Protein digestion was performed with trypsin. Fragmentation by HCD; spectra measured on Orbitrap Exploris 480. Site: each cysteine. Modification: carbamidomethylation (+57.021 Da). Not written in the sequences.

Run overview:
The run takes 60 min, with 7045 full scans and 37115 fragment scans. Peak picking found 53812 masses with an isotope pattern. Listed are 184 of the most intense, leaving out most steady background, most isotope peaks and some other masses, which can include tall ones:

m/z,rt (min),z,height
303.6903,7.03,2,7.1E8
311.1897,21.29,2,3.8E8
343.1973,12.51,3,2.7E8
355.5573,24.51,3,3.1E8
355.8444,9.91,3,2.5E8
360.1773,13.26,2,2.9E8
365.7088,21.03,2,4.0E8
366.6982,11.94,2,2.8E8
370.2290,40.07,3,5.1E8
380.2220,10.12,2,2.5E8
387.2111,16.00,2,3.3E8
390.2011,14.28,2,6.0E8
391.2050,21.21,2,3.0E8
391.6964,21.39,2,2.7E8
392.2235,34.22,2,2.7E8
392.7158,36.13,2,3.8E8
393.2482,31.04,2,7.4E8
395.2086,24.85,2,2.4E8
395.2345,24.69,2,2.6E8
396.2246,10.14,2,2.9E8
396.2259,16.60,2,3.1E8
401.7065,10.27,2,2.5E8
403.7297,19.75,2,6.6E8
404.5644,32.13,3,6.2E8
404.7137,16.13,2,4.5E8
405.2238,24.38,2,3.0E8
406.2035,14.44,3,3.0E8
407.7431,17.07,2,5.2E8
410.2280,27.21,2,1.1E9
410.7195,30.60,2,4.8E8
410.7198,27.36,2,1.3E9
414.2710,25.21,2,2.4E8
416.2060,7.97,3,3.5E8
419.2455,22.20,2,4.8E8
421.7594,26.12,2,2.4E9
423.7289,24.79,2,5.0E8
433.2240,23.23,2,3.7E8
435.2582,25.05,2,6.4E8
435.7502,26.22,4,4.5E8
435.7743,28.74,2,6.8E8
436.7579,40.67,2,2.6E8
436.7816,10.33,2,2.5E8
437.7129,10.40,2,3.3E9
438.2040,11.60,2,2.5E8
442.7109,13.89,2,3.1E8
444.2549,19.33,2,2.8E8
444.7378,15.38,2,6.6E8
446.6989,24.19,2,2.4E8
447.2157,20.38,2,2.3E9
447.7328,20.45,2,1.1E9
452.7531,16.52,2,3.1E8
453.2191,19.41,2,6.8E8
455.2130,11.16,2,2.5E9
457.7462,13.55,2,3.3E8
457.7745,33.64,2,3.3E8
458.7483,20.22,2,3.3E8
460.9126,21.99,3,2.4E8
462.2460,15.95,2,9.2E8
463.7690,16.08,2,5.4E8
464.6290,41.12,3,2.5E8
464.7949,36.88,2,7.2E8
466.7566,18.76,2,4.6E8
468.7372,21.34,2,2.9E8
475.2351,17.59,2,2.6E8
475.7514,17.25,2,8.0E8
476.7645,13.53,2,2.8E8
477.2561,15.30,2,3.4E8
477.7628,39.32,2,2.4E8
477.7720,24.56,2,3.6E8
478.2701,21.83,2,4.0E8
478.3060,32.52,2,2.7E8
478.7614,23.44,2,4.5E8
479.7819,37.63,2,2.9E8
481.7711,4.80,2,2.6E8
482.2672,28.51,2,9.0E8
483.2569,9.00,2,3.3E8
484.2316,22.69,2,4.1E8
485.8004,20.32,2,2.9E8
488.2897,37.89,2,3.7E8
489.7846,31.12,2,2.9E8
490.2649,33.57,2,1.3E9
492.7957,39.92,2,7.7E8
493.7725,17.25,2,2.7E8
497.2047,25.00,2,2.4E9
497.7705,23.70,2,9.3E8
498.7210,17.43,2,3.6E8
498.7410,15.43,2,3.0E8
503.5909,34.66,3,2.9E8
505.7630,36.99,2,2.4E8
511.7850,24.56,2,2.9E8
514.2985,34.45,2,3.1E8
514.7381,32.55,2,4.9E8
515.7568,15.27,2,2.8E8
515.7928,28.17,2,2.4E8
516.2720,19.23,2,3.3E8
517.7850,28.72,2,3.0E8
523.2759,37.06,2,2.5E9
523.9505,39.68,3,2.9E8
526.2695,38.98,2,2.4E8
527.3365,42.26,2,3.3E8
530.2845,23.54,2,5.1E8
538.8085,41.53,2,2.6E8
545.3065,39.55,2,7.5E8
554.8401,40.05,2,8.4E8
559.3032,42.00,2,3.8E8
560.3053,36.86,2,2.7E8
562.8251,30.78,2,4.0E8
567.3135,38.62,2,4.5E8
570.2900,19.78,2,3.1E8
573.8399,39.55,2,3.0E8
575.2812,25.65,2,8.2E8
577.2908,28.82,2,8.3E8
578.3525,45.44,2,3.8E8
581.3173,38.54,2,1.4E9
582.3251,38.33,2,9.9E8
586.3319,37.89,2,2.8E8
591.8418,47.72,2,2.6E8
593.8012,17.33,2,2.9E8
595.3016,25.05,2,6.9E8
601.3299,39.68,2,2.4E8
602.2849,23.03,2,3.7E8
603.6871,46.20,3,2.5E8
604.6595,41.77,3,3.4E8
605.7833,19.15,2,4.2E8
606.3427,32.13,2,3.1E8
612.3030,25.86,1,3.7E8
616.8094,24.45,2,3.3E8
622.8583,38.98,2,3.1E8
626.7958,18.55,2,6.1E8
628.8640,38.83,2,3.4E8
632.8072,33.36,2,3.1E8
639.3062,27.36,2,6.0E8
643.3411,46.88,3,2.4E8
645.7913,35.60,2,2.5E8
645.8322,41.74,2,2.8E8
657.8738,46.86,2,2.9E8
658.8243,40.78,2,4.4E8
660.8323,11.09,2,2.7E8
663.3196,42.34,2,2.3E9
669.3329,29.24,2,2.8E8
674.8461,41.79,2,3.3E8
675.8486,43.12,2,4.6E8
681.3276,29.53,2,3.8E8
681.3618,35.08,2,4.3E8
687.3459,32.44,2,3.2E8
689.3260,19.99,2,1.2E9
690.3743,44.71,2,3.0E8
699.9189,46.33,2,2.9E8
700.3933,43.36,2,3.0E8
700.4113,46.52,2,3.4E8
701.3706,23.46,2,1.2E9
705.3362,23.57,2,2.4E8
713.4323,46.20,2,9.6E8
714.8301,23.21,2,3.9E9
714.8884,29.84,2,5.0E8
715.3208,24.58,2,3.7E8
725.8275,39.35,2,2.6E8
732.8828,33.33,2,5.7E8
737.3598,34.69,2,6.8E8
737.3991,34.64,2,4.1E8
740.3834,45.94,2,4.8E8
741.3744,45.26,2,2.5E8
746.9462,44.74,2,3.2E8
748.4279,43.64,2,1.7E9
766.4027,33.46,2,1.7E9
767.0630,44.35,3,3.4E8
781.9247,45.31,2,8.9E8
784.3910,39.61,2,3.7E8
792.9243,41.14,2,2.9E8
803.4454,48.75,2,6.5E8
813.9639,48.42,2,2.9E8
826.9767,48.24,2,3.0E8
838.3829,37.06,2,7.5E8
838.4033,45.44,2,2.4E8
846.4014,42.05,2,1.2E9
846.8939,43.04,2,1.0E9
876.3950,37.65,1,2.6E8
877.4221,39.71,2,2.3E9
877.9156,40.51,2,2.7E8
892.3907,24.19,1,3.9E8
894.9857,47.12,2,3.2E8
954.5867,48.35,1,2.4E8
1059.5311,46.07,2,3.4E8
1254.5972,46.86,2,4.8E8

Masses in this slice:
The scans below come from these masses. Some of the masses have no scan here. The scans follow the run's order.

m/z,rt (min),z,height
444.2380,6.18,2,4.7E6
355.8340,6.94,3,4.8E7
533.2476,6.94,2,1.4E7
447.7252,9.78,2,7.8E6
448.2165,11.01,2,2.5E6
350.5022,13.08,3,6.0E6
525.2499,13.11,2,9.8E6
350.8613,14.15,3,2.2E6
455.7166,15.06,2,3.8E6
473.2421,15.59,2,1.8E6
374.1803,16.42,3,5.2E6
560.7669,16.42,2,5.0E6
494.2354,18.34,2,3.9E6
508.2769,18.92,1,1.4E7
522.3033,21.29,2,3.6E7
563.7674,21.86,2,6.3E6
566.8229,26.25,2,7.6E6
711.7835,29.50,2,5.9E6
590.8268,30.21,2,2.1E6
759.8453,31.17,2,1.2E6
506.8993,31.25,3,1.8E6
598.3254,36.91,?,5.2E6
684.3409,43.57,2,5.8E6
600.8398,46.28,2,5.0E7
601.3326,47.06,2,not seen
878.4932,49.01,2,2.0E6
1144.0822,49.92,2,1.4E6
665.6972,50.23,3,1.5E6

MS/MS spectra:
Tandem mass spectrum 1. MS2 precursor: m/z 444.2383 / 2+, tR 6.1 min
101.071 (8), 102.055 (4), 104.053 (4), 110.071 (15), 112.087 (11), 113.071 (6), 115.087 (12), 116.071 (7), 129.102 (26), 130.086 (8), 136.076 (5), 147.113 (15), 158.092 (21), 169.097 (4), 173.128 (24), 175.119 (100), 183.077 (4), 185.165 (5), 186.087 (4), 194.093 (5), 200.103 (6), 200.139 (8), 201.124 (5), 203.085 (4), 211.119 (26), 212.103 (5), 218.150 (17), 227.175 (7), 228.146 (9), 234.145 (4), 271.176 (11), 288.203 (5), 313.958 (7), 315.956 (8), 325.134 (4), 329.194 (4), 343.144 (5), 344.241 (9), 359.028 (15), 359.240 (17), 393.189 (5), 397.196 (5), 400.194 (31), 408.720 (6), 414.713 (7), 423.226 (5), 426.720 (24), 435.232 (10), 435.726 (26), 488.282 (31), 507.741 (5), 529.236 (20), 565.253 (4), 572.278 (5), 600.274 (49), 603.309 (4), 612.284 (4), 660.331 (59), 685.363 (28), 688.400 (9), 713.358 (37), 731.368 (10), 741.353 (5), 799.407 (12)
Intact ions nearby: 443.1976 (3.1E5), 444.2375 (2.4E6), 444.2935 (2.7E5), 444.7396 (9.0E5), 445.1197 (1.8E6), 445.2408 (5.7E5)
Identified fragments: 102.055 -> E immonium | 112.087 -> R-NH3 immonium | 158.092 -> y1-NH3+ | 175.119 -> y1+ | 211.119 -> b2-NH3+ | 228.146 -> b2+ | 271.176 -> y2-NH3+ | 288.203 -> y2+ | 359.240 -> y3+ | 400.194 -> b4+ | 408.720 -> y7++ | 435.232 -> precursor-H2O++ | 435.726 -> precursor-NH3++ | 488.282 -> y4+ | 529.236 -> b5+ | 572.278 -> a6+ | 600.274 -> b6+ | 603.309 -> y5+ | 660.331 -> y6+ | 685.363 -> a7+ | 713.358 -> b7+ | 799.407 -> y7-NH3+
Peptide: ARGDEALR [almost certain]

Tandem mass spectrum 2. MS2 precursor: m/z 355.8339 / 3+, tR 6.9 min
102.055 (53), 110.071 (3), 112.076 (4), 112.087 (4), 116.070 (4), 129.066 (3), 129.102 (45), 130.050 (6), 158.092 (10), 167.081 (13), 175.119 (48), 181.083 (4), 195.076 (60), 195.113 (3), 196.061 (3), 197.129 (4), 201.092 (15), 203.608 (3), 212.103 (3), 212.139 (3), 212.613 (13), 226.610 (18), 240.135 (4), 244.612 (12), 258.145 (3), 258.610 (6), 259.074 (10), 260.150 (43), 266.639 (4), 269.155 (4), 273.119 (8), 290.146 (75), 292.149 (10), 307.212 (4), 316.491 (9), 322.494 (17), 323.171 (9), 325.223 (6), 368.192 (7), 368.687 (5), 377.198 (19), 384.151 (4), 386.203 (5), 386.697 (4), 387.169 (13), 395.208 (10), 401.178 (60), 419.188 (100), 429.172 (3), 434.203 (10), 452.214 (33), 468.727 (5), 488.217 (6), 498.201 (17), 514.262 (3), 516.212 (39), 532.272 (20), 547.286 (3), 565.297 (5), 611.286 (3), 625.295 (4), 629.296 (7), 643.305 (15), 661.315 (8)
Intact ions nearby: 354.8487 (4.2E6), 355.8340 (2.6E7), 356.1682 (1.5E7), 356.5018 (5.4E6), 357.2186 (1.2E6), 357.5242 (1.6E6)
Identified fragments: 102.055 -> a1+ | 112.087 -> R-NH3 immonium | 158.092 -> y1-NH3+ | 175.119 -> y1+ | 201.092 -> y3-H2O++ | 240.135 -> int KE-H2O | 258.145 -> int KE | 258.610 -> b4-H2O++ | 259.074 -> b2-H2O+ | 266.639 -> y4++ | 273.119 -> y2-NH3+ | 290.146 -> y2+ | 386.203 -> y6-H2O++ | 386.697 -> y6-NH3++ | 387.169 -> b3-H2O+ | 395.208 -> y6++ | 401.178 -> y3-H2O+ | 419.188 -> y3+ | 468.727 -> y7++ | 514.262 -> y4-H2O+ | 516.212 -> b4-H2O+ | 532.272 -> y4+ | 629.296 -> b5-H2O+ | 643.305 -> y5-H2O+ | 661.315 -> y5+
Peptide: EM[Oxidation]KELEDR [almost certain]

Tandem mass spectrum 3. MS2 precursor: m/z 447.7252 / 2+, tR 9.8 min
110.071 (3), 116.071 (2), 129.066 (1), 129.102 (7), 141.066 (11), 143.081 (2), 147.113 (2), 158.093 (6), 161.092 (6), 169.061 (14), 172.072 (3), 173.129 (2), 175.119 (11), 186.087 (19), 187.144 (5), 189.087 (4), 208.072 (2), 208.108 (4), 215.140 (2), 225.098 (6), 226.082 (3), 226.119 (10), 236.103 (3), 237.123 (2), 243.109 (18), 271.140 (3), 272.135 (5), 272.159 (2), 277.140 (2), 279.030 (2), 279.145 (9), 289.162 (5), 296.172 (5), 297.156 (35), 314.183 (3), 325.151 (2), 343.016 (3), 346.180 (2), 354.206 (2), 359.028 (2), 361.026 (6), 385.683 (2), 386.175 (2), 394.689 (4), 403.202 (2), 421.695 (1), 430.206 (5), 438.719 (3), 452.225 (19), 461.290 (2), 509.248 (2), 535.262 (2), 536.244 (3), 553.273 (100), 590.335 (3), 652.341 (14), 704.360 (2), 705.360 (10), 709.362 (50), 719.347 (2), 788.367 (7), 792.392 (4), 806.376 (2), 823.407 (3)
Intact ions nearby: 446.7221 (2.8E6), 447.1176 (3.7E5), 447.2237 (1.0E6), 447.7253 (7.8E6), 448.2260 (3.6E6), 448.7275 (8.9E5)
Identified fragments: 158.093 -> a2+ | 169.061 -> b2-NH3+ | 172.072 -> int NG | 175.119 -> y1+ | 186.087 -> b2+ | 225.098 -> b3-H2O+ | 226.082 -> b3-NH3+ | 243.109 -> b3+ | 271.140 -> int NGV | 272.135 -> y2-NH3+ | 277.140 -> y4++ | 289.162 -> y2+ | 325.151 -> b4-NH3+ | 346.180 -> y6-H2O++ | 403.202 -> y7-H2O++ | 438.719 -> precursor-H2O++ | 452.225 -> y3+ | 535.262 -> y4-H2O+ | 536.244 -> y4-NH3+ | 553.273 -> y4+ | 652.341 -> y5+ | 709.362 -> y6+ | 806.376 -> y7-NH3+ | 823.407 -> y7+
Peptide: ANGVTYNR [almost certain]

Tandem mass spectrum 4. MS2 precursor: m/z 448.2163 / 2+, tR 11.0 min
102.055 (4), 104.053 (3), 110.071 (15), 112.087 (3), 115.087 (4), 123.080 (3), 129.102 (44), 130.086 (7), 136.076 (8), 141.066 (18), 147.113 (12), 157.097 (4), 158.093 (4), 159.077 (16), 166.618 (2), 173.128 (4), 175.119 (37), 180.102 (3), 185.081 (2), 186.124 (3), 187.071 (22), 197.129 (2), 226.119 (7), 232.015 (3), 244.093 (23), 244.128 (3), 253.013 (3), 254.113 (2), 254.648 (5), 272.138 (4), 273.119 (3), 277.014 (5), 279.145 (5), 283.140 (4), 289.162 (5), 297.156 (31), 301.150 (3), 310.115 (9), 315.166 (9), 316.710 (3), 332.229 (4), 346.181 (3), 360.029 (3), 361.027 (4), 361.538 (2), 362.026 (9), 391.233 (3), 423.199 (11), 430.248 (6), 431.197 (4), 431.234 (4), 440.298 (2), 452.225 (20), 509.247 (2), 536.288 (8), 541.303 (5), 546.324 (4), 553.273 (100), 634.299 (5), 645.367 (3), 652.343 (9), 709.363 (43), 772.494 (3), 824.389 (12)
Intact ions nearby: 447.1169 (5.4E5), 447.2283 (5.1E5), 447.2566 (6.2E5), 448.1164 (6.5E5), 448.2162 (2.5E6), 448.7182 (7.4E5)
Against scan 3, the neutral mass is about 0.98 Da heavier. Shared peaks include scan 3's y1+, y2+, y3+, y4+, y5+ and y6+. Shifted by that mass: scan 3's b2+ to 187.071, b3+ to 244.093, y7+ to 824.389.
Identified fragments: 112.087 -> R-NH3 immonium | 129.102 -> int GV-CO | 136.076 -> Y immonium | 157.097 -> int GV | 158.093 -> y1-NH3+ | 159.077 -> a2+ | 175.119 -> y1+ | 187.071 -> b2+ | 244.093 -> b3+ | 272.138 -> y2-NH3+ | 289.162 -> y2+ | 346.181 -> y6-H2O++ | 452.225 -> y3+ | 553.273 -> y4+ | 652.343 -> y5+ | 709.363 -> y6+ | 824.389 -> y7+
Peptide: AN[Deamidated]GVTYNR [almost certain]

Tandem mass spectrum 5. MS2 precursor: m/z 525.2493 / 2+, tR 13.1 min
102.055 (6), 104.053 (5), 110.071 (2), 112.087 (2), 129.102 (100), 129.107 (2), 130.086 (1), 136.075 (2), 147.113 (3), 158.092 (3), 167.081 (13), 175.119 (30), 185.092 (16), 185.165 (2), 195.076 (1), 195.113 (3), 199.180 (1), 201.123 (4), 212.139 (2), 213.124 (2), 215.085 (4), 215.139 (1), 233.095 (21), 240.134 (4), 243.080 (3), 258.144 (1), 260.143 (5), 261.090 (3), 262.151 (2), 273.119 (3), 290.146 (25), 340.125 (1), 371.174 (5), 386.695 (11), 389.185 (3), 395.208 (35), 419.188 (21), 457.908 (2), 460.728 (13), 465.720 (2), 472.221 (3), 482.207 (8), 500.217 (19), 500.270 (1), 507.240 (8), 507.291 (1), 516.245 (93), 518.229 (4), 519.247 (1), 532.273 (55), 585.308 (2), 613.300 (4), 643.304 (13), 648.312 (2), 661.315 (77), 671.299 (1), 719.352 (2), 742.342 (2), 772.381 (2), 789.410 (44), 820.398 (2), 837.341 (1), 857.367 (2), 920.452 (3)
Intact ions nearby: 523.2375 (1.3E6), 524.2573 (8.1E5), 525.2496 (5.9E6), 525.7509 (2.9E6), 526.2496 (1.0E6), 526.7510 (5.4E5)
Against scan 2, the neutral mass is about 16.00 Da lighter. The peaks in common include that scan's y1+, y2+, y3+, y4+, y5+ and y6++. Shifted by that mass, divided by the ion's charge: that scan's y7++ to 460.728.
Identified fragments: 102.055 -> a1+ | 104.053 -> M immonium | 112.087 -> R-NH3 immonium | 158.092 -> y1-NH3+ | 175.119 -> y1+ | 233.095 -> a2+ | 240.134 -> int KE-H2O | 243.080 -> b2-H2O+ | 258.144 -> int KE | 260.143 -> int MK | 261.090 -> b2+ | 273.119 -> y2-NH3+ | 290.146 -> y2+ | 371.174 -> b3-H2O+ | 386.695 -> y6-NH3++ | 389.185 -> b3+ | 395.208 -> y6++ | 419.188 -> y3+ | 460.728 -> y7++ | 500.217 -> b4-H2O+ | 500.270 -> int KELE | 516.245 -> precursor-H2O++ | 518.229 -> b4+ | 532.273 -> y4+ | 613.300 -> b5-H2O+ | 643.304 -> y5-H2O+ | 661.315 -> y5+ | 742.342 -> b6-H2O+ | 772.381 -> y6-NH3+ | 789.410 -> y6+ | 857.367 -> b7-H2O+ | 920.452 -> y7+
Peptide: EMKELEDR [almost certain]

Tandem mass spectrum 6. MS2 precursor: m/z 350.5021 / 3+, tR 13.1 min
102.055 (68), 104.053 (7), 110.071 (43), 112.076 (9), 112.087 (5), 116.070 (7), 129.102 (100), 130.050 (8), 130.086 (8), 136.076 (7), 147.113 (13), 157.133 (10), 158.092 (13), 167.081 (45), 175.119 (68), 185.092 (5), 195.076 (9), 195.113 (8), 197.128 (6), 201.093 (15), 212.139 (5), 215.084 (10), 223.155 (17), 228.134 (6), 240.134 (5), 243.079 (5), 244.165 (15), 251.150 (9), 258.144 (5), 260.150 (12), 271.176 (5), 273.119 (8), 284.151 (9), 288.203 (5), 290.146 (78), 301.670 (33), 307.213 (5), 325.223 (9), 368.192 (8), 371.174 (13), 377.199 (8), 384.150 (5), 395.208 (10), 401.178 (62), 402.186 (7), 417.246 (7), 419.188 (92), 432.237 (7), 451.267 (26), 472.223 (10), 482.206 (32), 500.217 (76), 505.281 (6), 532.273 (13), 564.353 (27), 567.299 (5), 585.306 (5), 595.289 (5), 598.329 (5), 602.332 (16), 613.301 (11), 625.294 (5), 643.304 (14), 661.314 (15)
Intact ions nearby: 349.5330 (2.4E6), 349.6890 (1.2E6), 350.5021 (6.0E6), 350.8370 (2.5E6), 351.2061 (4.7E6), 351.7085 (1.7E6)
The same neutral mass as scan 5, in a different charge state and at about the same time. Shared peaks include that scan's y1+, y2+, y3+, y4+, y5+ and y6++.
Identified fragments: 102.055 -> a1+ | 104.053 -> M immonium | 112.087 -> R-NH3 immonium | 158.092 -> y1-NH3+ | 175.119 -> y1+ | 201.093 -> y3-H2O++ | 240.134 -> int KE-H2O | 243.079 -> b2-H2O+ | 258.144 -> int KE | 273.119 -> y2-NH3+ | 290.146 -> y2+ | 371.174 -> b3-H2O+ | 395.208 -> y6++ | 401.178 -> y3-H2O+ | 419.188 -> y3+ | 500.217 -> b4-H2O+ | 532.273 -> y4+ | 613.301 -> b5-H2O+ | 643.304 -> y5-H2O+ | 661.314 -> y5+
Peptide: EMKELEDR [almost certain]

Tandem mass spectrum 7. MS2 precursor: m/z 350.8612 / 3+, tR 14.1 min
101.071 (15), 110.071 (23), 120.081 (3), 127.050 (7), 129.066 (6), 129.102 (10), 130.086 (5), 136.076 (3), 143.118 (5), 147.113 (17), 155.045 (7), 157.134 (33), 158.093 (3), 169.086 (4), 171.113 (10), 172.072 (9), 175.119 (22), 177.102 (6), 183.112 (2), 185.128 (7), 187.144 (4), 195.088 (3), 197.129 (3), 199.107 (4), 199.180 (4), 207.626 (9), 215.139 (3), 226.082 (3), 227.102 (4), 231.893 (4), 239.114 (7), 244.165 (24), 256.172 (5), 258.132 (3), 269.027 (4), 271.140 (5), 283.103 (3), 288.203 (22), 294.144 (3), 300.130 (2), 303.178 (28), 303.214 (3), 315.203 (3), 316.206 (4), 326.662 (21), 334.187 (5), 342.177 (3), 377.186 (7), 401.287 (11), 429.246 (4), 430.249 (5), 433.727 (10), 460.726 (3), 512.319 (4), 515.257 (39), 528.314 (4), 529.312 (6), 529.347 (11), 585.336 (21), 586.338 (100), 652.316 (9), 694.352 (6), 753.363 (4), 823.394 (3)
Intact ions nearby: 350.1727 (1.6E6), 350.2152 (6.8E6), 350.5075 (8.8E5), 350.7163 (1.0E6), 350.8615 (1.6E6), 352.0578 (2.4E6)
Identified fragments: 101.071 -> Q immonium | 110.071 -> H immonium | 157.134 -> a2+ | 158.093 -> y1-NH3+ | 175.119 -> y1+ | 185.128 -> b2+ | 258.132 -> y4++ | 303.178 -> y2+ | 326.662 -> y5++ | 377.186 -> y6++ | 433.727 -> y7++ | 515.257 -> y4+ | 652.316 -> y5+ | 753.363 -> y6+
Peptide: ALLTHPDQR [almost certain]

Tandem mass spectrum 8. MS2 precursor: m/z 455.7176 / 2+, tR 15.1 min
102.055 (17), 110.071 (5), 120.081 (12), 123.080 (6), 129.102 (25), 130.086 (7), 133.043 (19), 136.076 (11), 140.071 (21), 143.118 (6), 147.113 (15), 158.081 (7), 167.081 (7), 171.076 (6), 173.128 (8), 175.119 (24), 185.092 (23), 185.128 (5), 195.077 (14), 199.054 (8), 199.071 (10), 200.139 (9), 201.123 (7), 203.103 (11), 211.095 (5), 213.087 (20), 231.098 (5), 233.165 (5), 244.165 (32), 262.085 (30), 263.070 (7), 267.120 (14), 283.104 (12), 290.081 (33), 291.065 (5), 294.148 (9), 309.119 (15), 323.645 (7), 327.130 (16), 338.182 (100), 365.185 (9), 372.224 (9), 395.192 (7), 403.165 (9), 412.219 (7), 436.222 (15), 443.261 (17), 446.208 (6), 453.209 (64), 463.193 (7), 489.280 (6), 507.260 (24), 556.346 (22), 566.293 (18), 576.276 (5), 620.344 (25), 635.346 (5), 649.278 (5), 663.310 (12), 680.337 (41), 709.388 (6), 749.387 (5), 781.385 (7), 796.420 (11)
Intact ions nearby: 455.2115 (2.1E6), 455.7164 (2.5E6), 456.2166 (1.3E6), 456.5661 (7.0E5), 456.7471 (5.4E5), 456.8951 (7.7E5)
Identified fragments: 102.055 -> a1+ | 136.076 -> Y immonium | 175.119 -> y1+ | 203.103 -> a2+ | 213.087 -> b2-H2O+ | 231.098 -> b2+ | 327.130 -> b3-H2O+ | 338.182 -> y2+ | 453.209 -> y3+ | 566.293 -> y4+ | 663.310 -> y5-NH3+ | 680.337 -> y5+ | 781.385 -> y6+
Peptide: ETNIDYR [almost certain]
Likely co-fragmented peptide: CELAAAM[Oxidation]K (2+, m/z 455.21): 147.113 -> y1+ | 290.081 -> b2+ | 294.148 -> y2+ | 365.185 -> y3+ | 403.165 -> b3+ | 436.222 -> y4+ | 507.260 -> y5+ | 620.344 -> y6+ | 749.387 -> y7+

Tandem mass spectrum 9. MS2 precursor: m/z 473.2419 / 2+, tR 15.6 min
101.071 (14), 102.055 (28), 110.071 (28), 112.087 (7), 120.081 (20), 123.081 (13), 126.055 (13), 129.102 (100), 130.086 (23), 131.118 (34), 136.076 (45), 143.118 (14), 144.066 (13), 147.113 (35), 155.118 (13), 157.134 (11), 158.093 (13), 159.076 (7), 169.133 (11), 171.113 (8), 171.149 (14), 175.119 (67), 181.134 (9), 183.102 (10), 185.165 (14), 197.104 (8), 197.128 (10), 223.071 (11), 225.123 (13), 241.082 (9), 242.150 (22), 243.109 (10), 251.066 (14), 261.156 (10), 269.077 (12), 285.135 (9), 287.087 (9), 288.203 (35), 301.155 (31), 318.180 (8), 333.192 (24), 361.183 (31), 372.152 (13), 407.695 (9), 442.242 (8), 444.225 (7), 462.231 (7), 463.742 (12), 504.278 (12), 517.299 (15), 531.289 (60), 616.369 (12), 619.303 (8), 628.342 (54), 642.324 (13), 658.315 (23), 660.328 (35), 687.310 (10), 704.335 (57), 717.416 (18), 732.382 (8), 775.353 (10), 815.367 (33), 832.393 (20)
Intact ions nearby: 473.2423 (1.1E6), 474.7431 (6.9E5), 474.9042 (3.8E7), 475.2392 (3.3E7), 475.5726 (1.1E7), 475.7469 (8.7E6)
Identified fragments: 101.071 -> Q immonium | 102.055 -> E immonium | 129.102 -> y1-H2O+ | 130.086 -> y1-NH3+ | 147.113 -> y1+ | 225.123 -> b2-NH3+ | 242.150 -> b2+ | 333.192 -> y2+ | 372.152 -> int NQE | 407.695 -> y6-H2O++ | 444.225 -> y3-H2O+ | 462.231 -> y3+ | 687.310 -> y5-NH3+ | 704.335 -> y5+ | 815.367 -> y6-NH3+ | 832.393 -> y6+
Peptide: LQNQEWK [almost certain]
Likely co-fragmented peptide: GRLDSELR (2+, m/z 473.26): 175.119 -> y1+ | 288.203 -> y2+ | 442.242 -> b4+ | 504.278 -> y4+ | 619.303 -> y5+ | 658.315 -> b6+

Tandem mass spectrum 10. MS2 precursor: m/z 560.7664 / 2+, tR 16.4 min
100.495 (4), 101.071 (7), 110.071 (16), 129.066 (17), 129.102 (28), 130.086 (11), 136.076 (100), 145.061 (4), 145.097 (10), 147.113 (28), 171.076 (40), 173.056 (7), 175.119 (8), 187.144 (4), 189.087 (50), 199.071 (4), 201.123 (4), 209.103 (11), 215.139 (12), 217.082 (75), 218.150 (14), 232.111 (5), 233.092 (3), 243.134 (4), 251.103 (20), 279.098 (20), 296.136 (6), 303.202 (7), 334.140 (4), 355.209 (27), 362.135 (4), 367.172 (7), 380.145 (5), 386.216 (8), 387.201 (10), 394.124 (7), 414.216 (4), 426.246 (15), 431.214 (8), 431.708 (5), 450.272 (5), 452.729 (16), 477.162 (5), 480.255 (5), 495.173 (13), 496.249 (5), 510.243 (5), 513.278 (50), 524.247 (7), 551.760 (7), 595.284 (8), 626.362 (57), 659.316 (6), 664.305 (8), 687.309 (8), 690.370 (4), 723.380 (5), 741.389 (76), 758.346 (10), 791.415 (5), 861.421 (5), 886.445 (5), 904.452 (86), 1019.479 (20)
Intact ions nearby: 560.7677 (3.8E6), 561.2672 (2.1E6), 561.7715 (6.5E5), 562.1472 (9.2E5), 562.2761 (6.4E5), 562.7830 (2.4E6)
Identified fragments: 110.071 -> H immonium | 129.102 -> y1-H2O+ | 130.086 -> y1-NH3+ | 136.076 -> Y immonium | 147.113 -> y1+ | 189.087 -> a2+ | 199.071 -> b2-H2O+ | 201.123 -> y2-NH3+ | 209.103 -> int AH | 217.082 -> b2+ | 218.150 -> y2+ | 251.103 -> int DY-CO | 279.098 -> int DY | 296.136 -> int SAH | 355.209 -> y3+ | 362.135 -> b3-H2O+ | 367.172 -> int SAHA | 380.145 -> b3+ | 394.124 -> int DYD | 426.246 -> y4+ | 452.729 -> y8++ | 477.162 -> b4-H2O+ | 495.173 -> b4+ | 496.249 -> y5-NH3+ | 510.243 -> y9++ | 513.278 -> y5+ | 551.760 -> precursor-H2O++ | 626.362 -> y6+ | 723.380 -> y7-H2O+ | 741.389 -> y7+ | 886.445 -> y8-H2O+ | 904.452 -> y8+ | 1019.479 -> y9+
Peptide: TDYDLSAHAK [almost certain]

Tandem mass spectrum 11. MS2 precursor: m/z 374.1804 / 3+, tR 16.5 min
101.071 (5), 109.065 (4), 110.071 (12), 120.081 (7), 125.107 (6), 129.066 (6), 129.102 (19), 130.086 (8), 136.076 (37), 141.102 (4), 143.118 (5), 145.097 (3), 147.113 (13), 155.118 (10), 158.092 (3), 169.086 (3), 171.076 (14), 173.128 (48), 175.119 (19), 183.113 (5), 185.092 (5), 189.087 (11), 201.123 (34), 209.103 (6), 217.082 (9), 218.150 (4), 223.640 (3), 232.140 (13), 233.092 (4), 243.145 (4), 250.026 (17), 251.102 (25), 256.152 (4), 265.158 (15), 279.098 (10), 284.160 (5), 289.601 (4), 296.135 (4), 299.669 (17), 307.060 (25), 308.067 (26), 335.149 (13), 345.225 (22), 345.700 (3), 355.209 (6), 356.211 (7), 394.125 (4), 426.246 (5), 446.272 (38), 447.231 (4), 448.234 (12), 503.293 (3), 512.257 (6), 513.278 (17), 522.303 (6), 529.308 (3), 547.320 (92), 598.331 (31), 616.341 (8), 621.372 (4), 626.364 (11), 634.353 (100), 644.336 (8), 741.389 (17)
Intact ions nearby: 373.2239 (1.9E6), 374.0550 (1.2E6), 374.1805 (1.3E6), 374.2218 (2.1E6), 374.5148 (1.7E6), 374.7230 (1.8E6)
Same neutral mass as scan 10, in a different charge state and at about the same time. Shared peaks include scan 10's b2+, y1+, y2+, y3+, y4+, y5+, y6+ and y7+.
Identified fragments: 110.071 -> H immonium | 129.102 -> y1-H2O+ | 130.086 -> y1-NH3+ | 136.076 -> Y immonium | 147.113 -> y1+ | 189.087 -> a2+ | 201.123 -> y2-NH3+ | 217.082 -> b2+ | 218.150 -> y2+ | 296.135 -> int SAH | 355.209 -> y3+ | 394.125 -> int DYD | 426.246 -> y4+ | 513.278 -> y5+ | 626.364 -> y6+ | 741.389 -> y7+
Peptide: TDYDLSAHAK [almost certain]

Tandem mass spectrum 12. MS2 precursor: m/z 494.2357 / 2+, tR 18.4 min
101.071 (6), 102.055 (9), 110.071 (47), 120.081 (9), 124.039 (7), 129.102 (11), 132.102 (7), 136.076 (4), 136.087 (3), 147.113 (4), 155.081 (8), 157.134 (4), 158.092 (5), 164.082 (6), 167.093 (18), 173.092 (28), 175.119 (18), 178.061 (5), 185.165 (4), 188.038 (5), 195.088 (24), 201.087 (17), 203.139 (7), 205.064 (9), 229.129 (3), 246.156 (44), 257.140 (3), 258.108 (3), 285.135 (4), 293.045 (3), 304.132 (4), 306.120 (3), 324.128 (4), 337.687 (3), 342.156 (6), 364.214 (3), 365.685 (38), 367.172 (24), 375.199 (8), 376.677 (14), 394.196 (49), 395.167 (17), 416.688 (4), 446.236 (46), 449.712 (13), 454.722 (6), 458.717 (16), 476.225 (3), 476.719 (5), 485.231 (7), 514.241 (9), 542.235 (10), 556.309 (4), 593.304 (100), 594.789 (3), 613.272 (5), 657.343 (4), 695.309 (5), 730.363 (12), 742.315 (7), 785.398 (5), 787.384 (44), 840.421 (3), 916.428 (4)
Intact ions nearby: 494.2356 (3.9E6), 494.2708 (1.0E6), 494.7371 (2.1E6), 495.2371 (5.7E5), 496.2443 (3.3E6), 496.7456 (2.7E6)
Identified fragments: 102.055 -> E immonium | 110.071 -> H immonium | 120.081 -> F immonium | 158.092 -> y1-NH3+ | 167.093 -> int GH-CO | 173.092 -> a2+ | 175.119 -> y1+ | 195.088 -> int GH | 201.087 -> b2+ | 229.129 -> y2-NH3+ | 246.156 -> y2+ | 257.140 -> int HF-CO | 258.108 -> b3+ | 285.135 -> int HF | 306.120 -> int EGH-H2O | 324.128 -> int EGH | 342.156 -> int GHF | 365.685 -> y6++ | 367.172 -> a4+ | 375.199 -> y3+ | 394.196 -> y7++ | 395.167 -> b4+ | 446.236 -> y4+ | 449.712 -> y8-H2O++ | 458.717 -> y8++ | 485.231 -> precursor-H2O++ | 514.241 -> a5+ | 542.235 -> b5+ | 593.304 -> y5+ | 613.272 -> b6+ | 730.363 -> y6+ | 742.315 -> b7+ | 787.384 -> y7+ | 916.428 -> y8+
Peptide: AEGHFAEAR [almost certain]

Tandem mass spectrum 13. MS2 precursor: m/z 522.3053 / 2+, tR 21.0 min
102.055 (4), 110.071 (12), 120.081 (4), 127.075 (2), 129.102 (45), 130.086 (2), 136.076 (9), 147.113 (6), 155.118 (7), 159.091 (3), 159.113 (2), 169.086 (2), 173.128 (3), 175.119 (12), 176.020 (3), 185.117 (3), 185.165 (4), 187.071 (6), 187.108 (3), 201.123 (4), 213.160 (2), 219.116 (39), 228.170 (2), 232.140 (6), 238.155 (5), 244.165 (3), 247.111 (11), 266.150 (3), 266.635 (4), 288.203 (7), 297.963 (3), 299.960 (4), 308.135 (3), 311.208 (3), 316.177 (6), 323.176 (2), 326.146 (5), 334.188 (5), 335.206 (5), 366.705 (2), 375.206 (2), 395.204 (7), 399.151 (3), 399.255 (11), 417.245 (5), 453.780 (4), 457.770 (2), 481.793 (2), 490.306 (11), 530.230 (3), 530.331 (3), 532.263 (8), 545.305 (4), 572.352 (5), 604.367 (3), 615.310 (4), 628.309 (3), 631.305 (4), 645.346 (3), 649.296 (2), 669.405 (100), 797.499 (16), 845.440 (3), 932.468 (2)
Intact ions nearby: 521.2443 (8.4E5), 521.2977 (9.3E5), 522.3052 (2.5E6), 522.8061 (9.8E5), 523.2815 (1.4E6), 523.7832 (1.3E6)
Identified fragments: 175.119 -> y1+ | 219.116 -> a2+ | 228.170 -> int VK | 247.111 -> b2+ | 288.203 -> y2+ | 311.208 -> b3-CH4SO+ | 335.206 -> y6++ | 375.206 -> b3+ | 399.255 -> y7++ | 490.306 -> precursor-CH4SO++ | 572.352 -> y5+ | 669.405 -> y6+ | 797.499 -> y7+
Peptide: M[Oxidation]VKPGINLR [almost certain]

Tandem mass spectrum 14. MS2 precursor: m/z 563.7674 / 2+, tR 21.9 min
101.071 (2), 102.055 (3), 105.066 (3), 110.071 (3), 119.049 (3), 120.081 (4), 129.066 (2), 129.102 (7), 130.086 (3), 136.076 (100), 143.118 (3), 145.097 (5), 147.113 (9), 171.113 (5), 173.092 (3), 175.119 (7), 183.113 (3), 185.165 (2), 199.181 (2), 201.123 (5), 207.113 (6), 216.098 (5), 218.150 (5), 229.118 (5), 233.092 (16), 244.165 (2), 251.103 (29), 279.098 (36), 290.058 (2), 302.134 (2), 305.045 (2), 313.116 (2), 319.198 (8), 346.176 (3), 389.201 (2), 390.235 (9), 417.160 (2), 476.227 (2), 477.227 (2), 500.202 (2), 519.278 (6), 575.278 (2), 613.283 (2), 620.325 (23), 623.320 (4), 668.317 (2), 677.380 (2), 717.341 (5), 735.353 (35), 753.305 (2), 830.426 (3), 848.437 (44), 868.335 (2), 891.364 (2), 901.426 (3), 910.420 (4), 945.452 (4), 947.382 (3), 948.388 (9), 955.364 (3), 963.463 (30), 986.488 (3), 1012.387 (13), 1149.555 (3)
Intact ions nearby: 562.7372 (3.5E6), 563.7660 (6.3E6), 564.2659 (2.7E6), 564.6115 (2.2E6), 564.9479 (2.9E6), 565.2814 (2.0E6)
Identified fragments: 102.055 -> E immonium | 129.102 -> y1-H2O+ | 130.086 -> y1-NH3+ | 136.076 -> Y immonium | 145.097 -> int AT-CO | 147.113 -> y1+ | 173.092 -> int AT | 201.123 -> y2-NH3+ | 218.150 -> y2+ | 229.118 -> int DL | 251.103 -> a2+ | 279.098 -> b2+ | 302.134 -> int TEA | 319.198 -> y3+ | 390.235 -> y4+ | 417.160 -> int DTEA | 519.278 -> y5+ | 620.325 -> y6+ | 717.341 -> y7-H2O+ | 735.353 -> y7+ | 830.426 -> y8-H2O+ | 848.437 -> y8+ | 945.452 -> y9-H2O+ | 963.463 -> y9+
Peptide: YDLDTEATAK [almost certain]

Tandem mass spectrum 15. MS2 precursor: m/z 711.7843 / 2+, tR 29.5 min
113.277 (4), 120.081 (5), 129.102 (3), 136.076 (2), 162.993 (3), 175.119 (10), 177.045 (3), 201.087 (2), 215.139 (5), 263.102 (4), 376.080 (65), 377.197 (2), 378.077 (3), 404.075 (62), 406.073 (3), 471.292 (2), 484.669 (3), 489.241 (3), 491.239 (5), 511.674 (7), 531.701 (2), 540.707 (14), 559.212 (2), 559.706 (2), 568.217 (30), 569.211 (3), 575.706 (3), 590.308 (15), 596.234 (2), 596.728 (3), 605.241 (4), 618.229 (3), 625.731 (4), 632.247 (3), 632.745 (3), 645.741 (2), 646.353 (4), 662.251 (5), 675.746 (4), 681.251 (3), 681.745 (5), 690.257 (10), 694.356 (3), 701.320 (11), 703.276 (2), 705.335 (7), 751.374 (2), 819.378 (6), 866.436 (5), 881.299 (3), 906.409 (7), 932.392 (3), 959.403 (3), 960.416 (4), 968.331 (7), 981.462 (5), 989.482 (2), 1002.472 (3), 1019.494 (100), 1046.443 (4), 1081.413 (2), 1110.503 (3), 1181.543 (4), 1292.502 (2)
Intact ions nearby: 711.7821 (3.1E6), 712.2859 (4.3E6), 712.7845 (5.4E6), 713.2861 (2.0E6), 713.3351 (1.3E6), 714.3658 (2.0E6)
Identified fragments: no assignments
Peptide: no confident match

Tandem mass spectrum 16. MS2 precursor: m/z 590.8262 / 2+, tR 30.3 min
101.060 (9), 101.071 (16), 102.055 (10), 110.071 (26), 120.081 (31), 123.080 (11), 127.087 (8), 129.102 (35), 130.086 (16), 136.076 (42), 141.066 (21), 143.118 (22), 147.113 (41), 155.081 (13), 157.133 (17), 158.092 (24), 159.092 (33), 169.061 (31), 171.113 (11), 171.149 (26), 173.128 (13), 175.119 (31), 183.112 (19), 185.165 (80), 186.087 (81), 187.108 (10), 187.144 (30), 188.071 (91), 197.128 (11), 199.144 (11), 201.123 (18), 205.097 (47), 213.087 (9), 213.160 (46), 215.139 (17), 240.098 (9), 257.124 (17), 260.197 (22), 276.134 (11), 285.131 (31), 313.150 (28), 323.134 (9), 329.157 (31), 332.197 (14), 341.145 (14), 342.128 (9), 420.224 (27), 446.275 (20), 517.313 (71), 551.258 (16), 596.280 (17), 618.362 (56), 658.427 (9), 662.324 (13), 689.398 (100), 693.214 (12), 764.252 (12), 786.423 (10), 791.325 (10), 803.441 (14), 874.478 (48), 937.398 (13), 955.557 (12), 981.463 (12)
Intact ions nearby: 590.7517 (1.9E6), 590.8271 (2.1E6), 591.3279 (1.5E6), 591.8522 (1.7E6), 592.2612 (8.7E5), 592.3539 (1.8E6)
Identified fragments: no assignments
Peptide: none found

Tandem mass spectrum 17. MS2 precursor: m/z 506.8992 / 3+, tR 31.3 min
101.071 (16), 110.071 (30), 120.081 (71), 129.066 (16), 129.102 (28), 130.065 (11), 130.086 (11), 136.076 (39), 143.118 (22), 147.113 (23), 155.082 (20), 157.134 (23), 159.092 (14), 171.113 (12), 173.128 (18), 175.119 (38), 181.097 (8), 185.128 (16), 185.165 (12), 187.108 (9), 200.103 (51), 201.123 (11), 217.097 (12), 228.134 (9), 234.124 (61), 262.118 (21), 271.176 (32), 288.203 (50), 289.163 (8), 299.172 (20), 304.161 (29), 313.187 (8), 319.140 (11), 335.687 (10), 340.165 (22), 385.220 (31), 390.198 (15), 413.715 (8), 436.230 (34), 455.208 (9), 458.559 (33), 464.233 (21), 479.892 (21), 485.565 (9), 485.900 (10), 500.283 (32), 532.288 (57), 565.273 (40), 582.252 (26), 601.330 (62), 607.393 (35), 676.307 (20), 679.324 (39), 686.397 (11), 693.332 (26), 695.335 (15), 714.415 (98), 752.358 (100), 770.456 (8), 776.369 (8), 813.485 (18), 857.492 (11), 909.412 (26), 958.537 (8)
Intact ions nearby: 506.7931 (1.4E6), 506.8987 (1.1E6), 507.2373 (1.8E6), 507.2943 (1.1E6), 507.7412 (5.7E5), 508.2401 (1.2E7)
Identified fragments: 101.071 -> Q immonium | 120.081 -> F immonium | 175.119 -> y1+ | 289.163 -> y2+ | 340.165 -> b5++ | 385.220 -> b3+ | 436.230 -> y3+ | 485.565 -> precursor-CH4SO+++ | 485.900 -> precursor-CH4SO+++ M+1 | 532.288 -> b4+ | 565.273 -> y4+ | 676.307 -> y5-NH3+ | 679.324 -> b5+ | 693.332 -> y5+ | 776.369 -> y6-CH4SO+
Peptide: RLDFM[Oxidation]M[Oxidation]QEFNR [almost certain]
Likely co-fragmented peptide: AGAVLTPDLR (2+, m/z 506.79): 129.066 -> b2+ | 200.103 -> b3+ | 288.203 -> y2+ | 299.172 -> b4+ | 500.283 -> y4+ | 601.330 -> y5+ | 714.415 -> y6+ | 813.485 -> y7+

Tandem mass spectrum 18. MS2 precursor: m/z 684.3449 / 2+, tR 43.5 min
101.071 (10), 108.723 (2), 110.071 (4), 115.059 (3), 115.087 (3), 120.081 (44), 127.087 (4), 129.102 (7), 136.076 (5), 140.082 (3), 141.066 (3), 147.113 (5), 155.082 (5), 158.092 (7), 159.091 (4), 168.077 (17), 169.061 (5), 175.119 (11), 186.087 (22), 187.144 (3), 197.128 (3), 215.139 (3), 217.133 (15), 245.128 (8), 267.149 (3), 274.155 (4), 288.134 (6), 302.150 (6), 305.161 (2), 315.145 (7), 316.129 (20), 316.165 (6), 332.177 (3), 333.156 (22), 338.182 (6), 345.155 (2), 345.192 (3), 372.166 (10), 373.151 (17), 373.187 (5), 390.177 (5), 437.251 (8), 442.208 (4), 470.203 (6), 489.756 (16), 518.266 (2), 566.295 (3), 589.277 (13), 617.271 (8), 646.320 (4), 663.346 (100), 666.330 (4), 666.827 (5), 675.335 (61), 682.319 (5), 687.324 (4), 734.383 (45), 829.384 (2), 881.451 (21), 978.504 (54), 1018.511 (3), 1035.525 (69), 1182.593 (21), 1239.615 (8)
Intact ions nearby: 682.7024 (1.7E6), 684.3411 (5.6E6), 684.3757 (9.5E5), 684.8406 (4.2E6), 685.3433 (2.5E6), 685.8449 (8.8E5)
Identified fragments: 101.071 -> a1+ | 120.081 -> F immonium | 127.087 -> int GP-CO | 136.076 -> Y immonium | 155.082 -> int GP | 158.092 -> a2+ | 168.077 -> b2-H2O+ | 169.061 -> b2-NH3+ | 175.119 -> y1+ | 186.087 -> b2+ | 217.133 -> int PF-CO | 245.128 -> int PF | 302.150 -> int FGP | 305.161 -> a3+ | 315.145 -> b3-H2O+ | 316.129 -> b3-NH3+ | 316.165 -> int PFA | 333.156 -> b3+ | 338.182 -> y2+ | 372.166 -> b4-H2O+ | 373.151 -> b4-NH3+ | 373.187 -> int GPFA | 390.177 -> b4+ | 437.251 -> y3+ | 470.203 -> b5-NH3+ | 489.756 -> y8++ | 518.266 -> y9++ | 566.295 -> y4+ | 617.271 -> b6-NH3+ | 646.320 -> y5-NH3+ | 663.346 -> y5+ | 675.335 -> precursor-H2O++ | 687.324 -> b7-H2O+ | 734.383 -> y6+ | 881.451 -> y7+ | 978.504 -> y8+ | 1035.525 -> y9+ | 1182.593 -> y10+ | 1239.615 -> y11+
Peptide: QGFGPFAPEVYR [highly likely]

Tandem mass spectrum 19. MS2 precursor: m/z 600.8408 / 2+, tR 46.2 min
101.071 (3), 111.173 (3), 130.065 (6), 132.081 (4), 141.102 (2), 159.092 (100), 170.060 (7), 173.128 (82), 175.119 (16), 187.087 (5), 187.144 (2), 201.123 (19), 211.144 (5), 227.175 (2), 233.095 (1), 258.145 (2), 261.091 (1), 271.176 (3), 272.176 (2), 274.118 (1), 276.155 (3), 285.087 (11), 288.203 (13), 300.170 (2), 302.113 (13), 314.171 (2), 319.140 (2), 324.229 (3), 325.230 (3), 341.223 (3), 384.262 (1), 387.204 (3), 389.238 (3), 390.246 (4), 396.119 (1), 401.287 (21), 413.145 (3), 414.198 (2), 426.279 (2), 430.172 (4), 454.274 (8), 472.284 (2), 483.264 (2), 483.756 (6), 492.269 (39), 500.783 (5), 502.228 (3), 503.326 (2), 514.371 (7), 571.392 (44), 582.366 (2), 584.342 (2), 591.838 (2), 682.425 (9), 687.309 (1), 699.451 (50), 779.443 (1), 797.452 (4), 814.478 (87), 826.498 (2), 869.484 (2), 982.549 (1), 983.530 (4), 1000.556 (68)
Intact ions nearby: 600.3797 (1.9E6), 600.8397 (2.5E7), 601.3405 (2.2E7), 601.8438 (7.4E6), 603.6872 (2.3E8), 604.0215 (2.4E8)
Identified fragments: 101.071 -> Q immonium | 159.092 -> W immonium | 173.128 -> a2+ | 175.119 -> y1+ | 201.123 -> b2+ | 227.175 -> int II | 271.176 -> y2-NH3+ | 272.176 -> int LW-CO | 274.118 -> int WD-CO | 288.203 -> y2+ | 300.170 -> int LW | 302.113 -> int WD | 384.262 -> y3-NH3+ | 387.204 -> b3+ | 401.287 -> y3+ | 414.198 -> int DQGI | 430.172 -> int WDQ | 492.269 -> y8-NH3++ | 500.783 -> y8++ | 502.228 -> b4+ | 514.371 -> y4+ | 571.392 -> y5+ | 591.838 -> precursor-H2O++ | 682.425 -> y6-NH3+ | 687.309 -> b6+ | 699.451 -> y6+ | 797.452 -> y7-NH3+ | 814.478 -> y7+ | 982.549 -> y8-H2O+ | 983.530 -> y8-NH3+ | 1000.556 -> y8+
Peptide: SLWDQGIILR [almost certain]

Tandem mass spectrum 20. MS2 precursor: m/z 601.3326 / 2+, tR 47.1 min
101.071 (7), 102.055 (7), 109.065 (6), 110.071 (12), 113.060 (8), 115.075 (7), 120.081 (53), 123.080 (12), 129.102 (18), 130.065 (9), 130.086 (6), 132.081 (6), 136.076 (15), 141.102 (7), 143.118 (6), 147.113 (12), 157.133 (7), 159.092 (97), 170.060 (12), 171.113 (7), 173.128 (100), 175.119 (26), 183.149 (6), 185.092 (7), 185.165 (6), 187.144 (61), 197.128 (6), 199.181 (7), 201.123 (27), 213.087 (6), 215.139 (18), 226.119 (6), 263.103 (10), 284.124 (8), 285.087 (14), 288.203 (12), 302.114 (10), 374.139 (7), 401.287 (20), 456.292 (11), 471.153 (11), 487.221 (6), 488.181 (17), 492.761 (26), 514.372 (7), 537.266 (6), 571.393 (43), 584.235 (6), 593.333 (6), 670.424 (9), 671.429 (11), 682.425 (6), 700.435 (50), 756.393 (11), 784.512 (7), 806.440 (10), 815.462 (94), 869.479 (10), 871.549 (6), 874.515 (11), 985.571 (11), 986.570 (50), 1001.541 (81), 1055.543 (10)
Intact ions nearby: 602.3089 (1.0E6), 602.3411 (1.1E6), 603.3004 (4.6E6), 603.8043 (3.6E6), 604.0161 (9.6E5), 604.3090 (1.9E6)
Relative to scan 19, the neutral mass is about 0.98 Da heavier. Recurring here: that scan's b2+, y1+, y2+, y3+, y4+ and y5+. Moved by the same mass: scan 19's y6+ to 700.435, y7+ to 815.462, y8+ to 1001.541.
Identified fragments: 143.118 -> int GI-CO | 159.092 -> W immonium | 171.113 -> int GI | 173.128 -> a2+ | 175.119 -> y1+ | 201.123 -> b2+ | 288.203 -> y2+ | 302.114 -> int WD | 401.287 -> y3+ | 488.181 -> int WDQ[Deamidated]G | 492.761 -> y8-NH3++ | 514.372 -> y4+ | 571.393 -> y5+ | 700.435 -> y6+ | 815.462 -> y7+ | 1001.541 -> y8+
Peptide: SLWDQ[Deamidated]GIILR [almost certain]

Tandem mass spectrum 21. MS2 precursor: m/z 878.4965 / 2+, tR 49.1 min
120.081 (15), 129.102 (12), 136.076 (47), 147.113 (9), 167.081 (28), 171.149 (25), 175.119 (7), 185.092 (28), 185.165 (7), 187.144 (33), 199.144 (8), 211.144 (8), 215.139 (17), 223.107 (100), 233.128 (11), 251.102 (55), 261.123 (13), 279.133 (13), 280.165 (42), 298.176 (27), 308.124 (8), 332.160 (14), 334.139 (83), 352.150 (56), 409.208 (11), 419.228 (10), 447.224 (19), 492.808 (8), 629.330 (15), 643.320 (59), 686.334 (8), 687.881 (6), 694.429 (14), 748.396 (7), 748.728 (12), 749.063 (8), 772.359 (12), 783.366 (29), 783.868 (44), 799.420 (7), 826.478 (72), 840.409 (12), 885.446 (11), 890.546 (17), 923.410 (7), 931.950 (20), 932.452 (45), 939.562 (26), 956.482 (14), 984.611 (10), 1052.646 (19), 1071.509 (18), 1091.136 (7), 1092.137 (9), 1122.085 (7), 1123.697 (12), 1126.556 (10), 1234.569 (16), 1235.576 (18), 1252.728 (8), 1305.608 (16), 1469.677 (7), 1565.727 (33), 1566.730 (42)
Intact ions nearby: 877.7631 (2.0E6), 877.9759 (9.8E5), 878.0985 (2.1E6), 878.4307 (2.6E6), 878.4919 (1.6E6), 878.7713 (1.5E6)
Identified fragments: 175.119 -> y1+ | 187.144 -> a2+ | 215.139 -> b2+ | 298.176 -> b3-H2O+ | 686.334 -> b7-H2O+ | 799.420 -> b8-H2O+ | 826.478 -> y7+ | 939.562 -> y8+ | 1052.646 -> y9+ | 1252.728 -> y11+
Peptide: TITSTEALLPVLDQVR [highly likely]

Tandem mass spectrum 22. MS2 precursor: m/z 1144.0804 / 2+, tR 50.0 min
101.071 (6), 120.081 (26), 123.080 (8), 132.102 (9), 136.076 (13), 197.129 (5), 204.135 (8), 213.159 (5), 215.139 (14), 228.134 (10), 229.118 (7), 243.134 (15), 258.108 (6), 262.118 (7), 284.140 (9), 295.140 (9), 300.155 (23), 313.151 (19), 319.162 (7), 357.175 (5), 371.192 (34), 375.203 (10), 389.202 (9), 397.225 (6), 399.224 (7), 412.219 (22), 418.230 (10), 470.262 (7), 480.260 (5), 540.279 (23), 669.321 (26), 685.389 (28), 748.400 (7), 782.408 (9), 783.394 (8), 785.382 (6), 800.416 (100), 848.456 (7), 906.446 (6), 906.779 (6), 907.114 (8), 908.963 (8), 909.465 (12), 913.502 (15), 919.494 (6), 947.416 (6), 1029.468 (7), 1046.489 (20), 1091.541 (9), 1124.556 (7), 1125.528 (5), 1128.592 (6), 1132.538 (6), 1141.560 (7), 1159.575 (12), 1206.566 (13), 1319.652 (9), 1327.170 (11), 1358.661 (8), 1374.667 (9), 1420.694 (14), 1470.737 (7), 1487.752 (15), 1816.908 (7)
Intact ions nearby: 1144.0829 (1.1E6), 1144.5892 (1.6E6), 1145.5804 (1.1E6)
Identified fragments: 136.076 -> Y immonium | 204.135 -> y2+ | 229.118 -> b2+ | 300.155 -> b3+ | 319.162 -> y3+ | 371.192 -> int EAVA | 397.225 -> int PWL | 399.224 -> b4+ | 418.230 -> y4+ | 470.262 -> b5+ | 685.389 -> y7+ | 848.456 -> y8+ | 908.963 -> y17++ | 909.465 -> y17++ M+1 | 919.494 -> y9+ | 1091.541 -> y11+ | 1206.566 -> y12+ | 1319.652 -> y13+ | 1420.694 -> y14+ | 1816.908 -> y17+
Peptide: VEAVAPWLTIDGDAYPAVVDGK picked at isotope +1 [highly likely]

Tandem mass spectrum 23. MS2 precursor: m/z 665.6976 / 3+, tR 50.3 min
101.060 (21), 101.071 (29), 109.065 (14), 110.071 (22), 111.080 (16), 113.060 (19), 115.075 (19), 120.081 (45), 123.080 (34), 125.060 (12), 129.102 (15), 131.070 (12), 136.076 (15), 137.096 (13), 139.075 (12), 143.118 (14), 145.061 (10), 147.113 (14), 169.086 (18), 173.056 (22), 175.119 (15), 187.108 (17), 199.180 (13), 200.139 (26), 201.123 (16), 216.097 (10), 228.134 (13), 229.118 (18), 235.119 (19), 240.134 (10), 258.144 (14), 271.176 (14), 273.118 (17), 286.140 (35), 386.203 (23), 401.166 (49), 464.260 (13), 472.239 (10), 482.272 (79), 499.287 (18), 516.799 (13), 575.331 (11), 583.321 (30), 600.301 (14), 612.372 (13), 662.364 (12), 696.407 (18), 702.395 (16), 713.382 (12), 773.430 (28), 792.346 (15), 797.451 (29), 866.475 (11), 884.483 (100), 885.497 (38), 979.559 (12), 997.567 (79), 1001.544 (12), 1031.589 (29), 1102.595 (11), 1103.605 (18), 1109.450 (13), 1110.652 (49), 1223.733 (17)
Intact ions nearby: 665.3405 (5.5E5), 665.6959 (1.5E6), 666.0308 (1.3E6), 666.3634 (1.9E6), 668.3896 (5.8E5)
Identified fragments: 101.071 -> Q immonium | 110.071 -> H immonium | 129.102 -> y1-H2O+ | 145.061 -> a2+ | 147.113 -> y1+ | 173.056 -> b2+ | 201.123 -> int LS | 216.097 -> int SQ | 229.118 -> int LD | 235.119 -> int PH | 258.144 -> a3+ | 273.118 -> int GSQ | 286.140 -> b3+ | 386.203 -> int GSQL | 401.166 -> b4+ | 464.260 -> y4-H2O+ | 482.272 -> y4+ | 499.287 -> y9++ | 583.321 -> y5+ | 612.372 -> y11++ | 696.407 -> y6+ | 797.451 -> y7+ | 866.475 -> y8-H2O+ | 884.483 -> y8+ | 979.559 -> y9-H2O+ | 997.567 -> y9+ | 1110.652 -> y10+ | 1223.733 -> y11+
Peptide: DGLDVGSQLLLSTLTPHTK [almost certain]

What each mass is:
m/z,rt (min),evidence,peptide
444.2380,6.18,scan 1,ARGDEALR
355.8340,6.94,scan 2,EM[Oxidation]KELEDR
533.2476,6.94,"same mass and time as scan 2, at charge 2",EM[Oxidation]KELEDR
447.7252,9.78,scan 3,ANGVTYNR
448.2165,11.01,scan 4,AN[Deamidated]GVTYNR
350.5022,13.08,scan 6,EMKELEDR
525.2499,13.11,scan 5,EMKELEDR
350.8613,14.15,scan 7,ALLTHPDQR
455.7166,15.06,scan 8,ETNIDYR
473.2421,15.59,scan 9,LQNQEWK
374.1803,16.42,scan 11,TDYDLSAHAK
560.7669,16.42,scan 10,TDYDLSAHAK
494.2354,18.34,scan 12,AEGHFAEAR
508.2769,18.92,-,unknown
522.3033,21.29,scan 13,M[Oxidation]VKPGINLR
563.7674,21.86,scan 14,YDLDTEATAK
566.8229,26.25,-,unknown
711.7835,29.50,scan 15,unknown
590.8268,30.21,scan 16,unknown
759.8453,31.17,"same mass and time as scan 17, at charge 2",RLDFM[Oxidation]M[Oxidation]QEFNR
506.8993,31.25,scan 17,RLDFM[Oxidation]M[Oxidation]QEFNR
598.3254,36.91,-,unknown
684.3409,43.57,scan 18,QGFGPFAPEVYR
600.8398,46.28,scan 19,SLWDQGIILR
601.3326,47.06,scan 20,SLWDQ[Deamidated]GIILR
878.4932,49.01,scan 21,TITSTEALLPVLDQVR
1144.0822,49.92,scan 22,VEAVAPWLTIDGDAYPAVVDGK picked at isotope +1
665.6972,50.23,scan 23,DGLDVGSQLLLSTLTPHTK